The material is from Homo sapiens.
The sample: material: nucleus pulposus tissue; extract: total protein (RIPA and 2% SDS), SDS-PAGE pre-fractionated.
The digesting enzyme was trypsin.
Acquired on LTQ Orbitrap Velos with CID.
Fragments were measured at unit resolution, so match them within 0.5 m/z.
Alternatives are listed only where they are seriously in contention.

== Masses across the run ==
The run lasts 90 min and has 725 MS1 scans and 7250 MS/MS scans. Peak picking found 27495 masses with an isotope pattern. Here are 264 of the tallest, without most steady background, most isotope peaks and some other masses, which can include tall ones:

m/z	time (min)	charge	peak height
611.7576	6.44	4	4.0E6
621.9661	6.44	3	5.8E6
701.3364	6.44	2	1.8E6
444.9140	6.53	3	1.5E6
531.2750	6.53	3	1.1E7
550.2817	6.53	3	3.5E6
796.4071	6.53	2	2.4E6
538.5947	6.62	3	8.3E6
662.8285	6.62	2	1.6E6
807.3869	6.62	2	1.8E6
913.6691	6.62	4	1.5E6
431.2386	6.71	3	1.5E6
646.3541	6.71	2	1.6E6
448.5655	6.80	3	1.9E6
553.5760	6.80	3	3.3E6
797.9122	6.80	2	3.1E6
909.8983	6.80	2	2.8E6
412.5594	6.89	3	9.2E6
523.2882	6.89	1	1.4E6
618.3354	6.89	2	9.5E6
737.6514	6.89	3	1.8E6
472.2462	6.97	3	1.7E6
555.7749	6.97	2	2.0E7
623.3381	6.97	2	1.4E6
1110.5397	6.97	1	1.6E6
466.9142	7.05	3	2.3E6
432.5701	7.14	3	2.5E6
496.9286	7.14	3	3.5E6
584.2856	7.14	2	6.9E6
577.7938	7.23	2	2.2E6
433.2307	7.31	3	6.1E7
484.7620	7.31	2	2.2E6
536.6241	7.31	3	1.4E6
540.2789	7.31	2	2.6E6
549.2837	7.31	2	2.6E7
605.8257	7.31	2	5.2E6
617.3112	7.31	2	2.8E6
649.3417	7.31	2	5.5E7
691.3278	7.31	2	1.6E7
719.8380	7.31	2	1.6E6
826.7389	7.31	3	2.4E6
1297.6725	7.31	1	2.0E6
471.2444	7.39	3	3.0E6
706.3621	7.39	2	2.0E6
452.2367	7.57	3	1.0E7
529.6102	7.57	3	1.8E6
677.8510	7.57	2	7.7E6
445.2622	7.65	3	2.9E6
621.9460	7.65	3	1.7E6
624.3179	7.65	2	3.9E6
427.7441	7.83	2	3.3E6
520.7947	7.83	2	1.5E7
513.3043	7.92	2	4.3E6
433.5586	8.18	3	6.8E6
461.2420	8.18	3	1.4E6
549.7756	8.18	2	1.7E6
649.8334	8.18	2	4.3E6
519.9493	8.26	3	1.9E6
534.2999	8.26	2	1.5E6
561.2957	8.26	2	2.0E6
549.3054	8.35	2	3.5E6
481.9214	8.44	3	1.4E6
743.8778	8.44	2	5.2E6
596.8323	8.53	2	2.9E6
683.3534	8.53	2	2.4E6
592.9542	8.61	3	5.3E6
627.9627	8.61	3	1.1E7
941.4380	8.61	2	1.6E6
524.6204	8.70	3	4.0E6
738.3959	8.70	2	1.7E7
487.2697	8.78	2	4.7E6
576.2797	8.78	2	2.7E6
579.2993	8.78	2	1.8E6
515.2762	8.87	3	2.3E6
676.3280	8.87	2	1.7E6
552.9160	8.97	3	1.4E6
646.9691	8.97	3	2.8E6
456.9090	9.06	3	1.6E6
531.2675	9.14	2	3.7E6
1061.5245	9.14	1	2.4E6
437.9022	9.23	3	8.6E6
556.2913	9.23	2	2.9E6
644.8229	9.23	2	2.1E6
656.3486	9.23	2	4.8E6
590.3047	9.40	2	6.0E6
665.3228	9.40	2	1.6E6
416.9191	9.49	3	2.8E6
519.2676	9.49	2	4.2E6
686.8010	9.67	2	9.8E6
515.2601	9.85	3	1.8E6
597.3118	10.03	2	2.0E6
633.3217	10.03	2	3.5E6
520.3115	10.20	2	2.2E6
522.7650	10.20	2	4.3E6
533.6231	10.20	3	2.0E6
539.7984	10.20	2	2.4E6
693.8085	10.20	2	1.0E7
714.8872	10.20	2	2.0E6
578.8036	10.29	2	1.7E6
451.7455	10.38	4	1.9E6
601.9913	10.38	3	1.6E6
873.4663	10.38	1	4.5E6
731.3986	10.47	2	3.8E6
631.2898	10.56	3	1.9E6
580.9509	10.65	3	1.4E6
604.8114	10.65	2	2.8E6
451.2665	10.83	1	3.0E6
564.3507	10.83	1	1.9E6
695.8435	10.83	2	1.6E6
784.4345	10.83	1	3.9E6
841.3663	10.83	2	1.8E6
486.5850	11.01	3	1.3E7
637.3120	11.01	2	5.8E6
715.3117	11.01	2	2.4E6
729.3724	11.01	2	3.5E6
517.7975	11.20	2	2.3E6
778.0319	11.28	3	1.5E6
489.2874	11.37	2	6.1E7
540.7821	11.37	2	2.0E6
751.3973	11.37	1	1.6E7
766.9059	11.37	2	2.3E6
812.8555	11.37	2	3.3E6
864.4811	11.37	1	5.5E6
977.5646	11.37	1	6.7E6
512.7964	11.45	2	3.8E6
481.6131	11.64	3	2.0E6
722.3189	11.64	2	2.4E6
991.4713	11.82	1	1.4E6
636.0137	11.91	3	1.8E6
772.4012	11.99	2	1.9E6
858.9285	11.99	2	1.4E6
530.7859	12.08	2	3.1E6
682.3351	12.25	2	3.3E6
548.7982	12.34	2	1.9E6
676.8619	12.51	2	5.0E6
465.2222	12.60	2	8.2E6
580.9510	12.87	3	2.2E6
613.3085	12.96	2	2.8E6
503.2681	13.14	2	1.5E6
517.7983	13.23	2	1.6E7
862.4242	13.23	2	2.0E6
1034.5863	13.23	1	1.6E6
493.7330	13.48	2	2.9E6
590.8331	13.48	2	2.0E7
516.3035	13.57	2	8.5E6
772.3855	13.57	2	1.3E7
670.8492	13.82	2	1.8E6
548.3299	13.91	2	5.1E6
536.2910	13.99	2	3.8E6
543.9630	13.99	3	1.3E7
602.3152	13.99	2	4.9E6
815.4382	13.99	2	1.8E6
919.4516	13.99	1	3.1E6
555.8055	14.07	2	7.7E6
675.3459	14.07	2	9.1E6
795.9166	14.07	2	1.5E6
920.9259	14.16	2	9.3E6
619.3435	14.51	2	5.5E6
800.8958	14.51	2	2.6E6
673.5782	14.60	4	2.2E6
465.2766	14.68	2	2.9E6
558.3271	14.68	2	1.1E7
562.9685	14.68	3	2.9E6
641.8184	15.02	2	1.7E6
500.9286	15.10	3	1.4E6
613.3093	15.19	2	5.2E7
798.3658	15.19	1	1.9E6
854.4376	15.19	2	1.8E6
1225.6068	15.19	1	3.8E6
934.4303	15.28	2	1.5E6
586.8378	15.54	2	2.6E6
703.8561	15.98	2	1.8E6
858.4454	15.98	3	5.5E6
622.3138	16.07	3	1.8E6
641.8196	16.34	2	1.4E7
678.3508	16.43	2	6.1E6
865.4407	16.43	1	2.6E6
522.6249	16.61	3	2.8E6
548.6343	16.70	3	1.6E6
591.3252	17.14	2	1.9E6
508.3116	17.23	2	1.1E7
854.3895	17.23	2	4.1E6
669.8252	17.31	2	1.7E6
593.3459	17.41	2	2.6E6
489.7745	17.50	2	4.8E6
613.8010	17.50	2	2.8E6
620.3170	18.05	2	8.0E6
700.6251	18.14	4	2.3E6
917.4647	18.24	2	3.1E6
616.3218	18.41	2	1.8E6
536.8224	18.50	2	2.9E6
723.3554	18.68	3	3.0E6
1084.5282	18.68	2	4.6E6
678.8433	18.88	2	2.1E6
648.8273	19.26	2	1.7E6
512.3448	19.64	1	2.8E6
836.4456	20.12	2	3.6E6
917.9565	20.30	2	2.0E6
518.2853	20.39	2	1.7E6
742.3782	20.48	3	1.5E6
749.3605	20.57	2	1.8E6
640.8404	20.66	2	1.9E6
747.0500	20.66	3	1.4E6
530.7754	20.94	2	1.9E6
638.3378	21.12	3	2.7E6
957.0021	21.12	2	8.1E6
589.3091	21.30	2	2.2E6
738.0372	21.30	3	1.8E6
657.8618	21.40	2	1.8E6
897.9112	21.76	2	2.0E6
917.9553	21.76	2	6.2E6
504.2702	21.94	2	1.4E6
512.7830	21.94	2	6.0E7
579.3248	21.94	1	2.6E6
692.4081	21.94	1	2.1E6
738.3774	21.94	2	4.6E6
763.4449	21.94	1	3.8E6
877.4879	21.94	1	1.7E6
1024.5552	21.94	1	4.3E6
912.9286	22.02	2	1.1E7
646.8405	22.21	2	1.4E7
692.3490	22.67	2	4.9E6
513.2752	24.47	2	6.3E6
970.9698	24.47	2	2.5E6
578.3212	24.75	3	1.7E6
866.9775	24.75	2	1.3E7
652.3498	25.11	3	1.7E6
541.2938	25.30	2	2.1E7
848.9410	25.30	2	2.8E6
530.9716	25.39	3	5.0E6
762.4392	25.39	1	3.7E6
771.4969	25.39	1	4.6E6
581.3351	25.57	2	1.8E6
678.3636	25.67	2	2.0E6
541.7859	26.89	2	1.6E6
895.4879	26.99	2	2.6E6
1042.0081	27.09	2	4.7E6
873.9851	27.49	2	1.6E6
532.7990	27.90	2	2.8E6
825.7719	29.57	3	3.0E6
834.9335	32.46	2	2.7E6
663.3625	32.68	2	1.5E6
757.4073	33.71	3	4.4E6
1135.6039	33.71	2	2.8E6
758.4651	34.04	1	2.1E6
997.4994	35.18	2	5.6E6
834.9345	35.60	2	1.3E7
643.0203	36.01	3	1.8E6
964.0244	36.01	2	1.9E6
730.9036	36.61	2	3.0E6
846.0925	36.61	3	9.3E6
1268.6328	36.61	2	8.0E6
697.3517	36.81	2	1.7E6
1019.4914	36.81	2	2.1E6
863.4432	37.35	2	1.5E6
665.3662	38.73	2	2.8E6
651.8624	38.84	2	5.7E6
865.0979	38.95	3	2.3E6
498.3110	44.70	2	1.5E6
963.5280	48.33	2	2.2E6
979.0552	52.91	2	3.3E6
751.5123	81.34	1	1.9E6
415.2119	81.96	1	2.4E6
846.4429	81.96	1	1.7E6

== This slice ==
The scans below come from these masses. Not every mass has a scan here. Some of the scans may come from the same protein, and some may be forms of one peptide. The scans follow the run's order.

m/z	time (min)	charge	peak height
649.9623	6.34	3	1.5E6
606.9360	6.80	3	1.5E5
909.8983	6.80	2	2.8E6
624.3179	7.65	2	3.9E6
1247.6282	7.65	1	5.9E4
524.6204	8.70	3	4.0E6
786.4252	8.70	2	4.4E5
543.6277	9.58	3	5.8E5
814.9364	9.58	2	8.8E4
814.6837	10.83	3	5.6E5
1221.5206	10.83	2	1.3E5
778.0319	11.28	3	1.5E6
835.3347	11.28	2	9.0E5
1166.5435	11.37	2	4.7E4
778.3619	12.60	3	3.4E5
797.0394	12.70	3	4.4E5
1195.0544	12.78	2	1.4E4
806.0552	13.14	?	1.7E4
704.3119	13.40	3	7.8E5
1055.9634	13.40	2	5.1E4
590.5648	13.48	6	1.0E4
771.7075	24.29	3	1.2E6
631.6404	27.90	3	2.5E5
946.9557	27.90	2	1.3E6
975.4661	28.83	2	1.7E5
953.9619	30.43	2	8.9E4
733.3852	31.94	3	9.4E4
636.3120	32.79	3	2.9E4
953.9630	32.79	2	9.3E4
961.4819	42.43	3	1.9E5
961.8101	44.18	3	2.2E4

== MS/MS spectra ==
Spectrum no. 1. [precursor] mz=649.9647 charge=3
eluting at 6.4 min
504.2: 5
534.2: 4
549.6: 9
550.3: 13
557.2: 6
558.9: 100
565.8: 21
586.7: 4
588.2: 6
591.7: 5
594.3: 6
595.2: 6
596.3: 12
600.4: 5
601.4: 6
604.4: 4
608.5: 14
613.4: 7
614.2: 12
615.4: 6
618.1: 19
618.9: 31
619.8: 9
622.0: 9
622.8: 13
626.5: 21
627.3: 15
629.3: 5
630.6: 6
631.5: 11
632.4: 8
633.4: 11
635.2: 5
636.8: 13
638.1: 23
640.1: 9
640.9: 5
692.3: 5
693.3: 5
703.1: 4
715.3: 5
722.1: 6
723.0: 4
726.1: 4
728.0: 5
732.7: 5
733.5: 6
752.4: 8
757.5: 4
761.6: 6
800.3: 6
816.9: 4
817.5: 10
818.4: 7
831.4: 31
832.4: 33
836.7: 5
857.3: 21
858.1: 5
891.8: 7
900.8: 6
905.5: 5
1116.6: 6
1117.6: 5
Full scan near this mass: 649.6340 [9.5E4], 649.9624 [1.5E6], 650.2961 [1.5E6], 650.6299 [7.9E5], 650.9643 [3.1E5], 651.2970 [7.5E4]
Ranking: {"KDN[Deamidated]C[Propionamide]VTVPNSGQEDVDR": "75%", "KDNC[Propionamide]VTVPN[Deamidated]SGQEDVDR": "15%"}
These differ only in where the modification sits.
Source protein: Cartilage oligomeric matrix protein (COMP, P49747)
What each peak is (best match):
504.2 y4
558.9 y10(2+)
565.8 b10(2+)
608.5 y11(2+)
633.4 y5
733.5 b6
761.6 y6
832.4 b7
905.5 y8
1116.6 y10
1117.6 y10 13C

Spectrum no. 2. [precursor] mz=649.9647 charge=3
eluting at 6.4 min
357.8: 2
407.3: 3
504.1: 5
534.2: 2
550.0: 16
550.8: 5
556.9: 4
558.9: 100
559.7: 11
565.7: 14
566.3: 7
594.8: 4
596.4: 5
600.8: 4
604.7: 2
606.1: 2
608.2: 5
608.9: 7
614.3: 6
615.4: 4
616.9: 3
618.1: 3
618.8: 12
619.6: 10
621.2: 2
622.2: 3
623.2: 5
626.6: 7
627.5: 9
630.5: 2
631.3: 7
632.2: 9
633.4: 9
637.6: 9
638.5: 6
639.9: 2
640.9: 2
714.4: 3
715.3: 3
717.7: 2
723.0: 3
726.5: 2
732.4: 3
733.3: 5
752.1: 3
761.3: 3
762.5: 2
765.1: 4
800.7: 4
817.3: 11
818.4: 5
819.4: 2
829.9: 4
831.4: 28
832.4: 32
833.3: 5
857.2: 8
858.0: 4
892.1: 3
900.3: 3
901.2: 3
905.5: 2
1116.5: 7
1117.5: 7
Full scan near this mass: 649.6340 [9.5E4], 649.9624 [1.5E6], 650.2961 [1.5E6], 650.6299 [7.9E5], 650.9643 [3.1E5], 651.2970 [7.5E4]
Ranking: {"KDNC[Propionamide]VTVPN[Deamidated]SGQEDVDR": "45%", "KDN[Deamidated]C[Propionamide]VTVPNSGQEDVDR": "35%", "KDNC[Propionamide]VTVPNSGQEDVDR with an M+1 precursor": "5%"}
Source protein: Cartilage oligomeric matrix protein (COMP, P49747)
What each peak is (best match):
558.9 y10(2+)
565.7 b10(2+)
608.9 y11(2+)
614.3 b5-NH3
631.3 b5
633.4 y5
723.0 b13(2+)
732.4 b6
829.9 b15(2+)
831.4 b7
905.5 y8
1117.5 y10

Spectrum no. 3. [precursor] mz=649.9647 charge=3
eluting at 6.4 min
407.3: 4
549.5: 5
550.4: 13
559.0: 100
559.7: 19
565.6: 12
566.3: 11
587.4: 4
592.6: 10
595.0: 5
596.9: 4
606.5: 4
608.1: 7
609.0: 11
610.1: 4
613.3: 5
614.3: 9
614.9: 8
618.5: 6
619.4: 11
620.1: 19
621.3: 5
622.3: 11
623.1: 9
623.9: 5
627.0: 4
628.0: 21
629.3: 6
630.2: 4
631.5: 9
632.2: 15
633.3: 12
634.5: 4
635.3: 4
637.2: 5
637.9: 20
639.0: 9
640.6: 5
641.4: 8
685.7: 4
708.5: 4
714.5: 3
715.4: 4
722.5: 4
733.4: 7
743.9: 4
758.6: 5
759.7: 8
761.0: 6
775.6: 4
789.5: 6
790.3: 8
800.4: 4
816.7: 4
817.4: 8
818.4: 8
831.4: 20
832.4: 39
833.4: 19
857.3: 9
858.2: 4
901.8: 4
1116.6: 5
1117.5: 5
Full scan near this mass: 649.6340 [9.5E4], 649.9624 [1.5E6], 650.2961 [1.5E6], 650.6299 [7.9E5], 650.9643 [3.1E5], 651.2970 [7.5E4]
Ranking: {"KDN[Deamidated]C[Propionamide]VTVPNSGQEDVDR": "55%", "KDNC[Propionamide]VTVPNSGQEDVDR with an M+1 precursor": "25%", "KDNC[Propionamide]VTVPN[Deamidated]SGQEDVDR": "10%"}
Source protein: Cartilage oligomeric matrix protein (COMP, P49747)
What each peak is (best match):
559.0 y10(2+)
614.3 b5-H2O
632.2 b5
708.5 y13(2+)
715.4 b6-H2O
733.4 b6
800.4 y7-H2O
832.4 b7
833.4 b7 13C
1116.6 y10

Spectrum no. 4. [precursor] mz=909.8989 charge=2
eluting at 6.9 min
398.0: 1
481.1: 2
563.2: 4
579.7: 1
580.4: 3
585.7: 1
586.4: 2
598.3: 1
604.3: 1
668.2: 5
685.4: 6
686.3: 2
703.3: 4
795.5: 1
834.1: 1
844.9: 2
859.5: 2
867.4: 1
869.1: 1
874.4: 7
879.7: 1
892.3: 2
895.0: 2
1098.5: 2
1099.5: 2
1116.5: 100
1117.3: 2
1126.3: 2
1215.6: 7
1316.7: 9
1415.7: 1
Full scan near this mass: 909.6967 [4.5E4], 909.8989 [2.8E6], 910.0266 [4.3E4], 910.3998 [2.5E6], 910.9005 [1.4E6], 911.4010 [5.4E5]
Ranking: {"DNC[Propionamide]VTVPNSGQEDVDR": "90%"}
Source protein: Cartilage oligomeric matrix protein (COMP, P49747)
What each peak is:
604.3 b5
685.4 b6-H2O
703.3 b6
1098.5 y10-H2O
1116.5 y10
1117.3 y10 13C
1215.6 y11
1316.7 y12

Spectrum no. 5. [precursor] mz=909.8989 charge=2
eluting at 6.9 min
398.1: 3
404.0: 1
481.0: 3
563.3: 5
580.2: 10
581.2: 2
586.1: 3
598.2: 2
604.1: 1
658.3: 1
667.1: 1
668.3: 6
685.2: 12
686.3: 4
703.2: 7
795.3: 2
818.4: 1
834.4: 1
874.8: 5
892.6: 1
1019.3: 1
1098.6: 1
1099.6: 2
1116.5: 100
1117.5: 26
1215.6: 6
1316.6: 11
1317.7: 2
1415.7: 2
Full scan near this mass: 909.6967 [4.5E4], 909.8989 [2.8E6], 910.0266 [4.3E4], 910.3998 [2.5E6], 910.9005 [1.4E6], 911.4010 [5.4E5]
Same precursor as scan 4 and at about the same time. The peaks in common include that scan's b6, y10, y11 and y12.
Ranking: {"DNC[Propionamide]VTVPNSGQEDVDR": "90%"}
Source protein: Cartilage oligomeric matrix protein (COMP, P49747)
What each peak is:
586.1 b5-H2O
685.2 b6-H2O
703.2 b6
795.3 y14(2+)
818.4 y7
1098.6 y10-H2O
1116.5 y10
1117.5 y10 13C
1215.6 y11
1316.6 y12
1317.7 y12 13C
1415.7 y13

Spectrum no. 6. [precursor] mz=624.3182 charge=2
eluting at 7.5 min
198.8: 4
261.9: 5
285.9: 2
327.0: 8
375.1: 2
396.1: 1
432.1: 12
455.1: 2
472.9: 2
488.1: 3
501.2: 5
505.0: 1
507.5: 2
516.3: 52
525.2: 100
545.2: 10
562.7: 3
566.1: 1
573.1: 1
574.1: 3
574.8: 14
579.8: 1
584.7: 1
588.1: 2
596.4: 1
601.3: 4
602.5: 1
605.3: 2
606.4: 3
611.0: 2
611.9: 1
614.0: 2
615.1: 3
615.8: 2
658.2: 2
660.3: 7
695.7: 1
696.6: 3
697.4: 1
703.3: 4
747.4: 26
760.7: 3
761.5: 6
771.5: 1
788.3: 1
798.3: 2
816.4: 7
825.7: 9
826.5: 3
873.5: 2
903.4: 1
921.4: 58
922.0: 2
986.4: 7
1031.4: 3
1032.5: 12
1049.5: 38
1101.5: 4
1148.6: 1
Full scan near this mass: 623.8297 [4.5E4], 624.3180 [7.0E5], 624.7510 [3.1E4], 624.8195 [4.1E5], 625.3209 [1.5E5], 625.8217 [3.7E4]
Ranking: {"VVQC[Propionamide]SDLGLDK": "99%"}
Source protein: Decorin (DCN, P07585)
What each peak is:
327.0 b3
375.1 y3
432.1 y4
501.2 b4
516.3 y9-H2O(2+)
525.2 y9(2+)
545.2 y5
574.8 y10(2+)
588.1 b5
660.3 y6
703.3 b6
747.4 y7
816.4 b7
921.4 y8
986.4 b9
1031.4 y9-H2O
1032.5 y9-NH3
1049.5 y9
1101.5 b10

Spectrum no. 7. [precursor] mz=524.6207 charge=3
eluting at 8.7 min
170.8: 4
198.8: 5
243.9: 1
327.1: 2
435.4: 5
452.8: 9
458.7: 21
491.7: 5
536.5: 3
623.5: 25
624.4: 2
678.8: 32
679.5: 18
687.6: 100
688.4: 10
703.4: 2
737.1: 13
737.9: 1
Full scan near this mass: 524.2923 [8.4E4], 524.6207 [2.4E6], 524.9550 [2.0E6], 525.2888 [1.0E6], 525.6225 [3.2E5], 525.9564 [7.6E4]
Against scan 6, this peptide measures about 324.22 Da heavier. The peaks in common include that scan's b3. Moved by the same mass, divided by the ion's charge: scan 6's y9(2+) to 687.6 (y12(2+) here), y10(2+) to 737.1 (y13(2+) here).
Ranking: {"VVQC[Propionamide]SDLGLDKVPK": "90%"}
Source protein: Decorin (DCN, P07585)
What each peak is:
170.8 a2
198.8 b2
243.9 y2
327.1 b3
435.4 y8(2+)
458.7 y12(3+)
491.7 y13(3+)
536.5 y10(2+)
623.5 y11(2+)
678.8 y12-NH3(2+) or y12-H2O(2+)
687.6 y12(2+)
737.1 y13(2+)

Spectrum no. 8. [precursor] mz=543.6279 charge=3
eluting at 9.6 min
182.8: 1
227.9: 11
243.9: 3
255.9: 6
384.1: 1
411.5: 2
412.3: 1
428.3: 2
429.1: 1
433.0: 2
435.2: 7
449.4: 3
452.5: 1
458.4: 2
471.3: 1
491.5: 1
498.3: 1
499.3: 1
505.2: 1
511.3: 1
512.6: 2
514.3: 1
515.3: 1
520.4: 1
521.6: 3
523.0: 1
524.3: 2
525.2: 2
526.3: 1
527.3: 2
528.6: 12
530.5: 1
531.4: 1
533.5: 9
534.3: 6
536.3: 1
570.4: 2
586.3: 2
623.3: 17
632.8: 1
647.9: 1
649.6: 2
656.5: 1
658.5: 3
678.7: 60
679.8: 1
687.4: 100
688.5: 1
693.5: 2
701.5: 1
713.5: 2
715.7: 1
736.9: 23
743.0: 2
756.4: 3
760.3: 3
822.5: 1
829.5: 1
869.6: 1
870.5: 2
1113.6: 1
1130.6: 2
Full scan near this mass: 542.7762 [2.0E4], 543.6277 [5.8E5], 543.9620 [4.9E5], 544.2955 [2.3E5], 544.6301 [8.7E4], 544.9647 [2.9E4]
Relative to scan 7, this peptide measures about 57.02 Da heavier. Shared peaks include scan 7's y2, y8(2+), y11(2+), y12(2+) and y13(2+). Shifted by that mass: that scan's b2 to 255.9.
Ranking: {"[Carbamidomethyl]-VVQC[Propionamide]SDLGLDKVPK": "85%"}
Source protein: Decorin (DCN, P07585)
What each peak is:
227.9 a2
243.9 y2
255.9 b2
435.2 y8(2+)
623.3 y11(2+)
678.7 y12-H2O(2+) or y12-NH3(2+)
687.4 y12(2+)
736.9 y13(2+)
756.4 y7
760.3 b6

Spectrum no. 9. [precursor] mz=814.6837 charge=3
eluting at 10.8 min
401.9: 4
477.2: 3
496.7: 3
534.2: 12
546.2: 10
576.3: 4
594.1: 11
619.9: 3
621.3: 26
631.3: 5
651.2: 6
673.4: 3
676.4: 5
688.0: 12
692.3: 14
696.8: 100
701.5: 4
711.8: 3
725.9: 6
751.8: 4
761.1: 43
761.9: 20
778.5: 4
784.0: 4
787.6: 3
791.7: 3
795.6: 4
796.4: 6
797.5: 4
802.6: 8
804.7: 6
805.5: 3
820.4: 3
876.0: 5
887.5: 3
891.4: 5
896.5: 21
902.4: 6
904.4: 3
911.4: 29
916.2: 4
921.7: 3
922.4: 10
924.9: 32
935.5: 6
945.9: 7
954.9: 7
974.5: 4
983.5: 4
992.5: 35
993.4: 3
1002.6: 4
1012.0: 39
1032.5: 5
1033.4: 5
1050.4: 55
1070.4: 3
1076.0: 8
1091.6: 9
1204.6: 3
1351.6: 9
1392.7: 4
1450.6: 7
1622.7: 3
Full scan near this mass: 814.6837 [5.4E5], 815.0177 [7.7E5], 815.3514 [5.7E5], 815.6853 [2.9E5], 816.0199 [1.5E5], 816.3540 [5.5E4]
Ranking: {"GSFQC[Propionamide]GPC[Propionamide]QPGFVGDQASGC[Propionamide]QR": "99%"}
Source protein: Cartilage oligomeric matrix protein (COMP, P49747)
What each peak is:
477.2 y3
496.7 y9(2+)
534.2 y4
546.2 y10(2+)
576.3 b5-H2O
594.1 b5
619.9 y11(2+)
621.3 y5
651.2 b6
676.4 b12(2+)
688.0 y13-H2O(2+)
692.3 y6
696.8 y13(2+)
725.9 b13(2+)
761.1 y14(2+)
820.4 y7
876.0 b16(2+)
896.5 y16(2+)
902.4 b17-H2O(2+)
904.4 b8-H2O
911.4 b17(2+)
922.4 b8
924.9 y17(2+)
935.5 y8
945.9 b18-H2O(2+)
954.9 b18(2+)
983.5 b19(2+)
992.5 y9
993.4 y9 13C
1012.0 y18(2+)
1032.5 b9-H2O
1050.4 b9
1070.4 b20(2+)
1076.0 y19(2+)
1091.6 y10
1204.6 b11
1351.6 b12
1392.7 y13
1450.6 b13
1622.7 b15

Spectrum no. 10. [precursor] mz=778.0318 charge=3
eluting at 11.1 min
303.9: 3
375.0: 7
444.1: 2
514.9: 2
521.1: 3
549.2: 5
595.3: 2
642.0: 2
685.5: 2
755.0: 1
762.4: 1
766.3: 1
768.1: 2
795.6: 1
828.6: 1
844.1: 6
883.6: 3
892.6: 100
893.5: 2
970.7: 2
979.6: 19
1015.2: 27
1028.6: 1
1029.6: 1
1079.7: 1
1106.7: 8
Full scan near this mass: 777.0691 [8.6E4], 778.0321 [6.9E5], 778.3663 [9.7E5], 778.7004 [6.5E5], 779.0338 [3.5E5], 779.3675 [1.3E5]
Ranking: {"C[Propionamide]EAC[Propionamide]PPGYSGPTHQGVGLAFAK": "90%"}
Source protein: Cartilage oligomeric matrix protein (COMP, P49747)
What each peak is:
303.9 b2
375.0 b3
521.1 a4
595.3 y18(3+)
844.1 y17(2+)
892.6 y18(2+) or b17(2+)
979.6 y19(2+)
1015.2 y20(2+)

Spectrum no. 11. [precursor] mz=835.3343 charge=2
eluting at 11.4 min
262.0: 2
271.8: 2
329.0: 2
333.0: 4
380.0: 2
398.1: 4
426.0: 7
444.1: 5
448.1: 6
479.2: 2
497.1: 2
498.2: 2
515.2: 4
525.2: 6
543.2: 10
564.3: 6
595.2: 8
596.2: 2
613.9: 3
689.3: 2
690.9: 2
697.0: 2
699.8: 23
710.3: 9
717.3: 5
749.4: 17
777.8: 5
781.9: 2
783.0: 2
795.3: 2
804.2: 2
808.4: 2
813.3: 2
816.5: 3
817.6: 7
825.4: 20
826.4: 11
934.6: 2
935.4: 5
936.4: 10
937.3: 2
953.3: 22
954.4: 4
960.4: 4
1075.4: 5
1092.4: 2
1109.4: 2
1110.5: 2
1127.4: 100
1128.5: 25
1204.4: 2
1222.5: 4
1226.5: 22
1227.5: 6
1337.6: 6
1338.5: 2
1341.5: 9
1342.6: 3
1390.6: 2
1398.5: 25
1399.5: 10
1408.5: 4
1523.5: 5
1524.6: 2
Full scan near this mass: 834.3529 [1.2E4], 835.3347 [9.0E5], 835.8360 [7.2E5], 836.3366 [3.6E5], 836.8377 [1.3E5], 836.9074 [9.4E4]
Ranking: {"DGVGDVC[Propionamide]QDDFDADK": "99%"}
Source protein: Cartilage oligomeric matrix protein (COMP, P49747)
What each peak is:
426.0 b5-H2O
444.1 b5
448.1 y4
515.2 a6
525.2 b6-H2O
543.2 b6
564.3 y9(2+)
595.2 y5
596.2 y5 13C
613.9 y10(2+)
689.3 a7
699.8 y12(2+)
710.3 y6
717.3 b7
749.4 y13(2+)
777.8 y14(2+)
825.4 y7
935.4 y8-H2O
936.4 y8-NH3
937.3 y8-NH3 13C
953.3 y8
954.4 y8 13C
960.4 b9
1075.4 b10
1109.4 y9-H2O
1110.5 y9-H2O 13C
1127.4 y9
1128.5 y9 13C
1204.4 b11-H2O
1222.5 b11
1226.5 y10
1227.5 y10 13C
1337.6 b12
1338.5 b12 13C
1341.5 y11
1342.6 y11 13C
1390.6 b13-H2O
1398.5 y12
1399.5 y12 13C
1408.5 b13
1523.5 b14
1524.6 b14 13C

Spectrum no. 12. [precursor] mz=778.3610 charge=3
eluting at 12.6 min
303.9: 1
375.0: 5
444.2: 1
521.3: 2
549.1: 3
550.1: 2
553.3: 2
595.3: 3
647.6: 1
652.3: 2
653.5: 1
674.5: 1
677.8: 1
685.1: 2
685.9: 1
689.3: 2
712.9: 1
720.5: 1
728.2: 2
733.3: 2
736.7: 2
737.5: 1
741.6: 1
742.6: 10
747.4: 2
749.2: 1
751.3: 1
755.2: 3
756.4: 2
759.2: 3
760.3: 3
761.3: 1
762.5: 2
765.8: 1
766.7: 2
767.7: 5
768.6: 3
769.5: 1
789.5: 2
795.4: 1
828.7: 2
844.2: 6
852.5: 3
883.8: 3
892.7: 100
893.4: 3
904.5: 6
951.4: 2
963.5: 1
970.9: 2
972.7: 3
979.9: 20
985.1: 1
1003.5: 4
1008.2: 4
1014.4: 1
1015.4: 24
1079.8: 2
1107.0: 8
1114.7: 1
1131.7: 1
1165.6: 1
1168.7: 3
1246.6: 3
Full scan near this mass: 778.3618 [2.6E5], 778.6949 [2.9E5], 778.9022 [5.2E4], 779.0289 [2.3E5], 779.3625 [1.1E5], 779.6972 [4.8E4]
Against scan 10, this peptide measures about 0.99 Da heavier. The peaks in common include that scan's b3, y17(2+), y19(2+) and y20(2+).
Ranking: {"C[Propionamide]EAC[Propionamide]PPGYSGPTHQ[Deamidated]GVGLAFAK": "80%"}
Source protein: Cartilage oligomeric matrix protein (COMP, P49747), if the peptide is right
What each peak is:
375.0 b3
844.2 y17(2+)
892.7 b17(2+) or y18(2+)
979.9 y19(2+)
1015.4 y20(2+)

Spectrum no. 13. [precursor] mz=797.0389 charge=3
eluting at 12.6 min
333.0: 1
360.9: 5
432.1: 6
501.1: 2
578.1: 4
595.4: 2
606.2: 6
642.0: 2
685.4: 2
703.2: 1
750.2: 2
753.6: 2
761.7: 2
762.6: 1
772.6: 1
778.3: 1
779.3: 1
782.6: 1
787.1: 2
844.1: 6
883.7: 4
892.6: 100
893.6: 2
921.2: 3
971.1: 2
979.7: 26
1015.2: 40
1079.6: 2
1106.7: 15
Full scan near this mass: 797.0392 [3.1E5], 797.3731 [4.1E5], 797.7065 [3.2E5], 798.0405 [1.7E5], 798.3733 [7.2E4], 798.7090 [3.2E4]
Against scan 10, this peptide measures about 57.02 Da heavier. Shared peaks include that scan's y17(2+), y19(2+) and y20(2+). Moved by the same mass: that scan's b2 to 360.9, b3 to 432.1.
Ranking: {"[Carbamidomethyl]-C[Propionamide]EAC[Propionamide]PPGYSGPTHQGVGLAFAK": "85%"}
Source protein: Cartilage oligomeric matrix protein (COMP, P49747)
What each peak is:
360.9 b2
432.1 b3
578.1 a4
606.2 b4
685.4 y14(2+)
703.2 b5
750.2 b13(2+)
844.1 y17(2+)
892.6 y18(2+) or b16(2+)
979.7 y19(2+)
1015.2 y20(2+)
1079.6 y21(2+)

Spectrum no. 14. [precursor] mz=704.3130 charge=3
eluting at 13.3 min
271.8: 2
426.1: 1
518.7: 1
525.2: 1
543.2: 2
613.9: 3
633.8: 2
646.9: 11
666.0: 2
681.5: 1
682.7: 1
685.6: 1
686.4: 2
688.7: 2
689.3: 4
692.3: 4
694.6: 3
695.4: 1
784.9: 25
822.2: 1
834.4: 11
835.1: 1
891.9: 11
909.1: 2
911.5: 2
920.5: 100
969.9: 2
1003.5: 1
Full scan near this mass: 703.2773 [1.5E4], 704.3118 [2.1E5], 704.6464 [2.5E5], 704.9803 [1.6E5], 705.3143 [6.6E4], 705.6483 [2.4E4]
Relative to scan 11, the neutral mass is about 441.26 Da heavier. Shifted by that mass, divided by the ion's charge: scan 11's y9(2+) to 784.9 (y13(2+) here), y10(2+) to 834.4 (y14(2+) here), y12(2+) to 920.5 (y16(2+) here).
Ranking: {"DGVGDVC[Propionamide]QDDFDADKVVDK": "90%"}
Source protein: Cartilage oligomeric matrix protein (COMP, P49747)
What each peak is:
613.9 y16(3+)
646.9 y17(3+)
666.0 y18(3+)
686.4 y6-NH3
784.9 y13(2+)
834.4 y14(2+)
891.9 y15(2+)
911.5 y16-H2O(2+)
920.5 y16(2+)

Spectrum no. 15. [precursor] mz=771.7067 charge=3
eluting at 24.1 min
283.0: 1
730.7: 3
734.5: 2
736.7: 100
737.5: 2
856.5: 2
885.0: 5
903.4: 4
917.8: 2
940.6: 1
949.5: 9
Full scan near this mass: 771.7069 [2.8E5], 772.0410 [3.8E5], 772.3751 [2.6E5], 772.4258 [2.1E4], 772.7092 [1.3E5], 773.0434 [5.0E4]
Ranking: {"FYEGPELVADSNVVLDTTMRG": "60%"}
Source protein: Cartilage oligomeric matrix protein (COMP, P49747), if the peptide is right
What each peak is: none made

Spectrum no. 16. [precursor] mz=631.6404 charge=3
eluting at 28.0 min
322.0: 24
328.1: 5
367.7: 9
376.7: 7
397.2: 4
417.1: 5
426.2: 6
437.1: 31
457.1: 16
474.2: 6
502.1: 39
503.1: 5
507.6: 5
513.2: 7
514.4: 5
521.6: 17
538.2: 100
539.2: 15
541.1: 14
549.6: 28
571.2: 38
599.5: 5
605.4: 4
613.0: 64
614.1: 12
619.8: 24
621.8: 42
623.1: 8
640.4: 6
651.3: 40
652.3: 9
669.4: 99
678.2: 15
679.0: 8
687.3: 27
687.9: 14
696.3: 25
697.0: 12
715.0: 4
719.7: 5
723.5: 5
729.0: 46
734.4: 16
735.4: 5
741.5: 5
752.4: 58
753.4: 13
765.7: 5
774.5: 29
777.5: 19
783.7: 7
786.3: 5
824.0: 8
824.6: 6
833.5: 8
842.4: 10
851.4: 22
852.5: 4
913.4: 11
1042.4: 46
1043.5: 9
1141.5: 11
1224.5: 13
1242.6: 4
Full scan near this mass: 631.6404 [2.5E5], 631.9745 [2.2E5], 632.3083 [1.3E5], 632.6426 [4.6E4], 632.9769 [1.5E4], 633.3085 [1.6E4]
Ranking: {"IDVC[Propionamide]PENAEVTLTDFR": "99%"}
Source protein: Cartilage oligomeric matrix protein (COMP, P49747) (or a close relative)
What each peak is:
328.1 b3
376.7 y6(2+)
426.2 y7(2+)
437.1 y3
457.1 b8(2+)
474.2 a4
502.1 b4
503.1 b4 13C
521.6 b9(2+)
538.2 y4
539.2 y4 13C
571.2 b10(2+)
613.0 b11-H2O(2+)
621.8 b11(2+)
651.3 y5
652.3 y5 13C
669.4 b12-H2O(2+)
678.2 b12(2+)
687.3 y12-H2O(2+)
696.3 y12(2+)
729.0 b13(2+)
734.4 y6-H2O
752.4 y6
753.4 y6 13C
774.5 y13-H2O(2+)
777.5 b14-H2O(2+)
786.3 b14(2+)
824.0 y14-H2O(2+)
842.4 b7
851.4 y7
852.5 y7 13C
913.4 b8
1042.4 b9
1043.5 b9 13C
1141.5 b10
1224.5 b11-H2O
1242.6 b11

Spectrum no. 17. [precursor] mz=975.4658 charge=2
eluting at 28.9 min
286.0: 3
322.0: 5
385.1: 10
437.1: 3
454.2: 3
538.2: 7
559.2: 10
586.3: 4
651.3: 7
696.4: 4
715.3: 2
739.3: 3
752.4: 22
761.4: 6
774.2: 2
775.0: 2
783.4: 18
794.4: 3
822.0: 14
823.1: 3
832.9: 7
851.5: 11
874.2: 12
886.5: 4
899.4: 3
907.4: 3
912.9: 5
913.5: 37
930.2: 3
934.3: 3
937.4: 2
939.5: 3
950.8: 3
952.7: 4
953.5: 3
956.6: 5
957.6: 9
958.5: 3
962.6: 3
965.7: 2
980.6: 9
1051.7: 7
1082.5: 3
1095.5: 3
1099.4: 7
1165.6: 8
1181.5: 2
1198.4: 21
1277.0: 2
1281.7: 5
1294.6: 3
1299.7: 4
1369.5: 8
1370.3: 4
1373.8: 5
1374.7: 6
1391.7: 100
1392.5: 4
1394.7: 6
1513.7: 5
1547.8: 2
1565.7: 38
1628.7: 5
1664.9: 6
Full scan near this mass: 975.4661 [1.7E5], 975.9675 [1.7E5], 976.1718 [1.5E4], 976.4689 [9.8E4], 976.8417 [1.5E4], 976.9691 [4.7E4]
Compared with scan 16, the neutral mass is about 57.02 Da heavier. Recurring here: that scan's y3, y4, y5, y6, y7 and y12(2+). Moved by the same mass: scan 16's b3 to 385.1, b4 to 559.2, b7 to 899.4, b9 to 1099.4, b10 to 1198.4.
Ranking: {"[Carbamidomethyl]-IDVC[Propionamide]PENAEVTLTDFR": "65%", "ID[Carbamidomethyl]VC[Propionamide]PENAEVTLTDFR": "5%"}
These differ only in where the modification sits.
Source protein: Cartilage oligomeric matrix protein (COMP, P49747) (or a close relative), if the peptide is right
What each peak is (best match):
385.1 b3
437.1 y3
538.2 y4
559.2 b4
651.3 y5
696.4 y12(2+)
752.4 y6
783.4 y13(2+)
832.9 y14(2+)
851.5 y7
899.4 b7
962.6 y8-H2O
980.6 y8
1051.7 y9
1082.5 b9-NH3
1099.4 b9
1165.6 y10
1181.5 b10-NH3
1198.4 b10
1281.7 b11-H2O
1294.6 y11
1373.8 y12-H2O
1374.7 y12-NH3
1391.7 y12
1392.5 y12 13C
1394.7 b12-H2O
1513.7 b13
1547.8 y13-H2O
1565.7 y13
1628.7 b14
1664.9 y14

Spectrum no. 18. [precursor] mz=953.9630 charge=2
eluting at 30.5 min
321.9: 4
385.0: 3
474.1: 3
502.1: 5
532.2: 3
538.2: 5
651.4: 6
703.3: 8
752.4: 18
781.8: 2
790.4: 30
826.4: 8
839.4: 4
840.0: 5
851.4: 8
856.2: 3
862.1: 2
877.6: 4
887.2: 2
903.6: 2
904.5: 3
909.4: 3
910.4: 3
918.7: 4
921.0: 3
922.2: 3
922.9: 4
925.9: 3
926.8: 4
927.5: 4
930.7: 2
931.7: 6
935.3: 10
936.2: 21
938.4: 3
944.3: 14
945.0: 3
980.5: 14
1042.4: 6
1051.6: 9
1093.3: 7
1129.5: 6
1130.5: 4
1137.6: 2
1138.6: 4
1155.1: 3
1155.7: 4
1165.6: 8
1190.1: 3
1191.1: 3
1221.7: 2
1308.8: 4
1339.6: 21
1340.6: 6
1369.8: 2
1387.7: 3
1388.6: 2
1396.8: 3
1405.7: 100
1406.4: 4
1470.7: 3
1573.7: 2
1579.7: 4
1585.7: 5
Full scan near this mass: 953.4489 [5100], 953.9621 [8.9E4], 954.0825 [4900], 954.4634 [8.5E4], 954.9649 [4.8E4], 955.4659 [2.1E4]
Compared with scan 16, the neutral mass is about 14.01 Da heavier. Shared peaks include scan 16's b4, y4, y5, y6 and y7. Moved by the same mass, divided by the ion's charge: scan 16's b7 to 856.2, b8 to 927.5, y12(2+) to 703.3.
Ranking: {"IDVC[Propionamide]PE[Methyl]NAEVTLTDFR": "90%"}
Source protein: Cartilage oligomeric matrix protein (COMP, P49747) (or a close relative)
What each peak is:
474.1 a4
502.1 b4
538.2 y4
651.4 y5
703.3 y12(2+)
752.4 y6
790.4 y13(2+)
839.4 b7-NH3
840.0 y14(2+)
851.4 y7
856.2 b7
909.4 b8-H2O
910.4 b8-NH3
927.5 b8
945.0 p-H2O(2+)
980.5 y8
1051.6 y9
1137.6 b10-H2O
1138.6 b10-NH3
1165.6 y10
1308.8 y11
1387.7 y12-H2O
1405.7 y12
1470.7 b13
1579.7 y13
1585.7 b14

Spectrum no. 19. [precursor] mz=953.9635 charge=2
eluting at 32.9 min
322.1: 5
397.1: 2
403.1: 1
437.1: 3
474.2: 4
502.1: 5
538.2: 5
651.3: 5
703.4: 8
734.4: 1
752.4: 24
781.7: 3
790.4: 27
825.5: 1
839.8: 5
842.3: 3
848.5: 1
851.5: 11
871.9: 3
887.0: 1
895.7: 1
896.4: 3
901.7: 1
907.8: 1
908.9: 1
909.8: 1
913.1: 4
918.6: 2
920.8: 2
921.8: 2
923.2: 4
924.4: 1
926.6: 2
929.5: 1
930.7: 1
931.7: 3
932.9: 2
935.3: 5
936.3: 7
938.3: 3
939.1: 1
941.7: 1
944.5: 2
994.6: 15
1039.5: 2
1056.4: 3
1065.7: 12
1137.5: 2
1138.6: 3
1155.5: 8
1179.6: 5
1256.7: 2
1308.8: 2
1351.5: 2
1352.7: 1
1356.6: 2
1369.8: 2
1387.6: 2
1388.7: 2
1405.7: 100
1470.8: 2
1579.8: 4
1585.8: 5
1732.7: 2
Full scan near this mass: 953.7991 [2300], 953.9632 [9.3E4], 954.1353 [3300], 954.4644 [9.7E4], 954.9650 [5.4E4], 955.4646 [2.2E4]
The same precursor as scan 18, but 2 min later. A modification may sit on another residue here, which would move the fragments between the two sites. Recurring here: that scan's y4, y5, y6, y7, y12, y12(2+), y13 and y13(2+).
Ranking: {"IDVC[Propionamide]PENAE[Methyl]VTLTDFR": "90%"}
Source protein: Cartilage oligomeric matrix protein (COMP, P49747) (or a close relative)
What each peak is:
322.1 y2
437.1 y3
474.2 a4
502.1 b4
538.2 y4
651.3 y5
703.4 y12(2+)
752.4 y6
790.4 y13(2+)
842.3 b7
851.5 y7
896.4 b8-NH3
994.6 y8
1039.5 b9-NH3
1056.4 b9
1065.7 y9
1137.5 b10-H2O
1138.6 b10-NH3
1155.5 b10
1179.6 y10
1256.7 b11
1369.8 b12
1387.6 y12-H2O
1405.7 y12
1579.8 y13
1585.8 b14

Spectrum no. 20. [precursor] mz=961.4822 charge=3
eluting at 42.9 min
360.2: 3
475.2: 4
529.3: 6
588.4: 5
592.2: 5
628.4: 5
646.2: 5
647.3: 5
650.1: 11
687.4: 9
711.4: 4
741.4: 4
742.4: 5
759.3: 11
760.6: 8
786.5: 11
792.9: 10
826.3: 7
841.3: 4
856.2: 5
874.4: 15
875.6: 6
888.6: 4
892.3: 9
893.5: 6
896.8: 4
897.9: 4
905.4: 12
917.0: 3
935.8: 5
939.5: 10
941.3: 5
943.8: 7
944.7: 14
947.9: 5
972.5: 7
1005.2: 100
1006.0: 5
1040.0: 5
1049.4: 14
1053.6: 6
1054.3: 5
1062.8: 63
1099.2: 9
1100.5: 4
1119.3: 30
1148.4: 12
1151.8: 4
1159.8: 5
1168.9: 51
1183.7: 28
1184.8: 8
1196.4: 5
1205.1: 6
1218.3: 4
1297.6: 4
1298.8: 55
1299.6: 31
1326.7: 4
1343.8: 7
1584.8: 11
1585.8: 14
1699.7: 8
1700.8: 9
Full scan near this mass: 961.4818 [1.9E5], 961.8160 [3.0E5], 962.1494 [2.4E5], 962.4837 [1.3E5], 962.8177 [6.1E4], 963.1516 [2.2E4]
Ranking: {"AFQTVVLDPEGDAQIDPNWVVLN[Deamidated]QGR": "80%", "AFQTVVLDPEGDAQIDPNWVVLNQ[Deamidated]GR": "15%"}
These differ only in where the modification sits.
Source protein: Cartilage oligomeric matrix protein (COMP, P49747)
What each peak is (best match):
360.2 y3
475.2 y4
529.3 b5-H2O
588.4 y5
628.4 b6-H2O
650.1 y11(2+)
687.4 y6
741.4 b7-H2O
742.4 b7-NH3
759.3 b7
786.5 y7
792.9 b15(2+)
874.4 b8
875.6 b8 13C
892.3 y16(2+)
972.5 y8
1005.2 y18(2+)
1040.0 b19-H2O(2+)
1049.4 b19(2+)
1053.6 y19-H2O(2+)
1062.8 y19(2+)
1100.5 b10
1119.3 y20(2+)
1148.4 b21(2+)
1159.8 y21-H2O(2+)
1168.9 y21(2+)
1183.7 y10
1184.8 y10 13C
1218.3 y22(2+)
1298.8 y11
1299.6 y11 13C
1343.8 b13
1584.8 b15
1585.8 b15 13C
1699.7 b16
1700.8 b16 13C

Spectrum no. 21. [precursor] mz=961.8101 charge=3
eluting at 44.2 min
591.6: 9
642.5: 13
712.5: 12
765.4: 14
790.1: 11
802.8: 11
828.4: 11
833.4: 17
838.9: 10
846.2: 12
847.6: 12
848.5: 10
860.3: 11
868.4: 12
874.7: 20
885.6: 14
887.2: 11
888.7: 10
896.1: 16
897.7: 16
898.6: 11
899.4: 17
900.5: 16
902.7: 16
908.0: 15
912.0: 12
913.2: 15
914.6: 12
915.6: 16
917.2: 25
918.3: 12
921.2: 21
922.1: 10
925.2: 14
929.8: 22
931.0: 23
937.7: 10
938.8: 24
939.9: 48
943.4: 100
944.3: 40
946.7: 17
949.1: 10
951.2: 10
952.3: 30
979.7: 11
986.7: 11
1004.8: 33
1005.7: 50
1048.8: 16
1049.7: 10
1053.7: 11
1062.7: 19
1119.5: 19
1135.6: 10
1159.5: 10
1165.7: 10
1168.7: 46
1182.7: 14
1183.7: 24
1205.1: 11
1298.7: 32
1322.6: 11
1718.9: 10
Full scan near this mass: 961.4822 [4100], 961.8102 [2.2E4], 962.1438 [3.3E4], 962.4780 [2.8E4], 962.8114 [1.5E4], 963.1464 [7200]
Ranking: {"AFQTVVLDPEGDAQ[Deamidated]IDPNWVVLN[Deamidated]QGR": "30%", "AFQTVVLDPEGDAQ[Deamidated]IDPNWVVLNQ[Deamidated]GR": "20%", "AFQTVVLDPEGDAQ[Deamidated]IDPN[Deamidated]WVVLNQGR": "5%"}
These differ only in where the modification sits.
Source protein: Cartilage oligomeric matrix protein (COMP, P49747), if the peptide is right
What each peak is (best match):
874.7 b8
899.4 b17(2+)
1005.7 y18(2+)
1119.5 y20(2+)
1165.7 y10-H2O
1168.7 y21(2+)
1183.7 y10
1205.1 b22(2+)
1298.7 y11

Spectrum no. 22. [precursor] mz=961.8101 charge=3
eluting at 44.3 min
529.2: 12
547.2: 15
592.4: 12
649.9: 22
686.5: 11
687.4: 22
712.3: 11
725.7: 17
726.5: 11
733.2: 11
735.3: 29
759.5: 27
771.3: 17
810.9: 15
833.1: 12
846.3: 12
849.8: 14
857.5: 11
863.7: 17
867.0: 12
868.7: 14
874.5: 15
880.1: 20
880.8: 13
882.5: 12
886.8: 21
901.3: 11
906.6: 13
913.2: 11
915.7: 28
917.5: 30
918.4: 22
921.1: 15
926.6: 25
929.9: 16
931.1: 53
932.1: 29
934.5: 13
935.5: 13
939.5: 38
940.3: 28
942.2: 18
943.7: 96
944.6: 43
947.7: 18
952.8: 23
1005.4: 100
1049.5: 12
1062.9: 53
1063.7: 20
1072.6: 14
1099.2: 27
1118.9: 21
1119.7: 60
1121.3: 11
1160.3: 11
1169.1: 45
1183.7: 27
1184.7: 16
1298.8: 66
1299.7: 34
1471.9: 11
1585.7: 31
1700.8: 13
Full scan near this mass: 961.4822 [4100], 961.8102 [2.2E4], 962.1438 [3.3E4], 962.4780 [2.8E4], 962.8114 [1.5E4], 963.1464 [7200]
Ranking: {"AFQTVVLDPEGDAQ[Deamidated]IDPNWVVLN[Deamidated]QGR": "50%", "AFQTVVLDPEGDAQ[Deamidated]IDPNWVVLNQ[Deamidated]GR": "30%"}
These differ only in where the modification sits.
Source protein: Cartilage oligomeric matrix protein (COMP, P49747), if the peptide is right
What each peak is (best match):
547.2 b5
592.4 y10(2+)
649.9 y11(2+)
687.4 y6
759.5 b7
771.3 y13(2+)
857.5 b8-NH3
874.5 b8
947.7 b18-H2O(2+)
1005.4 y18(2+)
1049.5 b19(2+)
1062.9 y19(2+)
1099.2 b20(2+)
1119.7 y20(2+)
1169.1 y21(2+)
1183.7 y10
1184.7 y10 13C
1298.8 y11
1299.7 y11 13C
1585.7 b15
1700.8 b16

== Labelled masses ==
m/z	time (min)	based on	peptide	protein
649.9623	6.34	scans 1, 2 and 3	KDN[Deamidated]C[Propionamide]VTVPNSGQEDVDR (site uncertain)	COMP
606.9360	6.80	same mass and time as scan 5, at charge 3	DNC[Propionamide]VTVPNSGQEDVDR	COMP
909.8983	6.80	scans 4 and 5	DNC[Propionamide]VTVPNSGQEDVDR	COMP
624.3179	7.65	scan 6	VVQC[Propionamide]SDLGLDK	DCN
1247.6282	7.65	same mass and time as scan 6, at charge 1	VVQC[Propionamide]SDLGLDK	DCN
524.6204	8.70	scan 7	VVQC[Propionamide]SDLGLDKVPK	DCN
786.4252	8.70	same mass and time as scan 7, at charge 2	VVQC[Propionamide]SDLGLDKVPK	DCN
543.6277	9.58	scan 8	[Carbamidomethyl]-VVQC[Propionamide]SDLGLDKVPK	DCN
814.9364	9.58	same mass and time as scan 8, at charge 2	[Carbamidomethyl]-VVQC[Propionamide]SDLGLDKVPK	DCN
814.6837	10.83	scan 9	GSFQC[Propionamide]GPC[Propionamide]QPGFVGDQASGC[Propionamide]QR	COMP
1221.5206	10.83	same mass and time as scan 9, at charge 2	GSFQC[Propionamide]GPC[Propionamide]QPGFVGDQASGC[Propionamide]QR	COMP
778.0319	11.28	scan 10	C[Propionamide]EAC[Propionamide]PPGYSGPTHQGVGLAFAK	COMP
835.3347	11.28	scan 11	DGVGDVC[Propionamide]QDDFDADK	COMP
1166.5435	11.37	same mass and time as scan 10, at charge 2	C[Propionamide]EAC[Propionamide]PPGYSGPTHQGVGLAFAK	COMP
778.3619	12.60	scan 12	C[Propionamide]EAC[Propionamide]PPGYSGPTHQ[Deamidated]GVGLAFAK (uncertain)	COMP, if the peptide is right
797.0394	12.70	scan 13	[Carbamidomethyl]-C[Propionamide]EAC[Propionamide]PPGYSGPTHQGVGLAFAK	COMP
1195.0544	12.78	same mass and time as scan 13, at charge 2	[Carbamidomethyl]-C[Propionamide]EAC[Propionamide]PPGYSGPTHQGVGLAFAK	COMP
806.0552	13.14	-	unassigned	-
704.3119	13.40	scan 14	DGVGDVC[Propionamide]QDDFDADKVVDK	COMP
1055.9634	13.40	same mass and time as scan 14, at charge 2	DGVGDVC[Propionamide]QDDFDADKVVDK	COMP
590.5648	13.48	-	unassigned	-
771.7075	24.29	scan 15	FYEGPELVADSNVVLDTTMRG (uncertain)	COMP, if the peptide is right
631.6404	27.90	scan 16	IDVC[Propionamide]PENAEVTLTDFR	COMP (or a close relative)
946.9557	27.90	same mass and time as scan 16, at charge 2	IDVC[Propionamide]PENAEVTLTDFR	COMP (or a close relative)
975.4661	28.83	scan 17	[Carbamidomethyl]-IDVC[Propionamide]PENAEVTLTDFR (uncertain)	COMP (or a close relative), if the peptide is right
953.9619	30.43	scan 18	IDVC[Propionamide]PE[Methyl]NAEVTLTDFR	COMP (or a close relative)
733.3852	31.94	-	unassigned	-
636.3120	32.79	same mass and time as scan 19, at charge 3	IDVC[Propionamide]PENAE[Methyl]VTLTDFR	COMP (or a close relative)
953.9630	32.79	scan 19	IDVC[Propionamide]PENAE[Methyl]VTLTDFR	COMP (or a close relative)
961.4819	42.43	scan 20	AFQTVVLDPEGDAQIDPNWVVLN[Deamidated]QGR (site uncertain)	COMP
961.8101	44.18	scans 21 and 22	AFQTVVLDPEGDAQ[Deamidated]IDPNWVVLN[Deamidated]QGR (only a guess)	COMP, if the peptide is right

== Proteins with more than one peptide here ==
- Scans 1, 2, 3, 4, 5, 9, 10, 11, 13, 14, 16, 18, 19 and 20: 8 peptides of Cartilage oligomeric matrix protein (COMP, P49747). These scans cover residues 151-172, 202-223, 289-305 and 498-558 of its 757 residues. 1 of the peptides could also come from a close relative. Scans 12, 15, 17, 21 and 22 may belong here too.
- Scans 6, 7 and 8: 2 peptides of Decorin (DCN, P07585). These scans cover residues 64-77 of its 359 residues.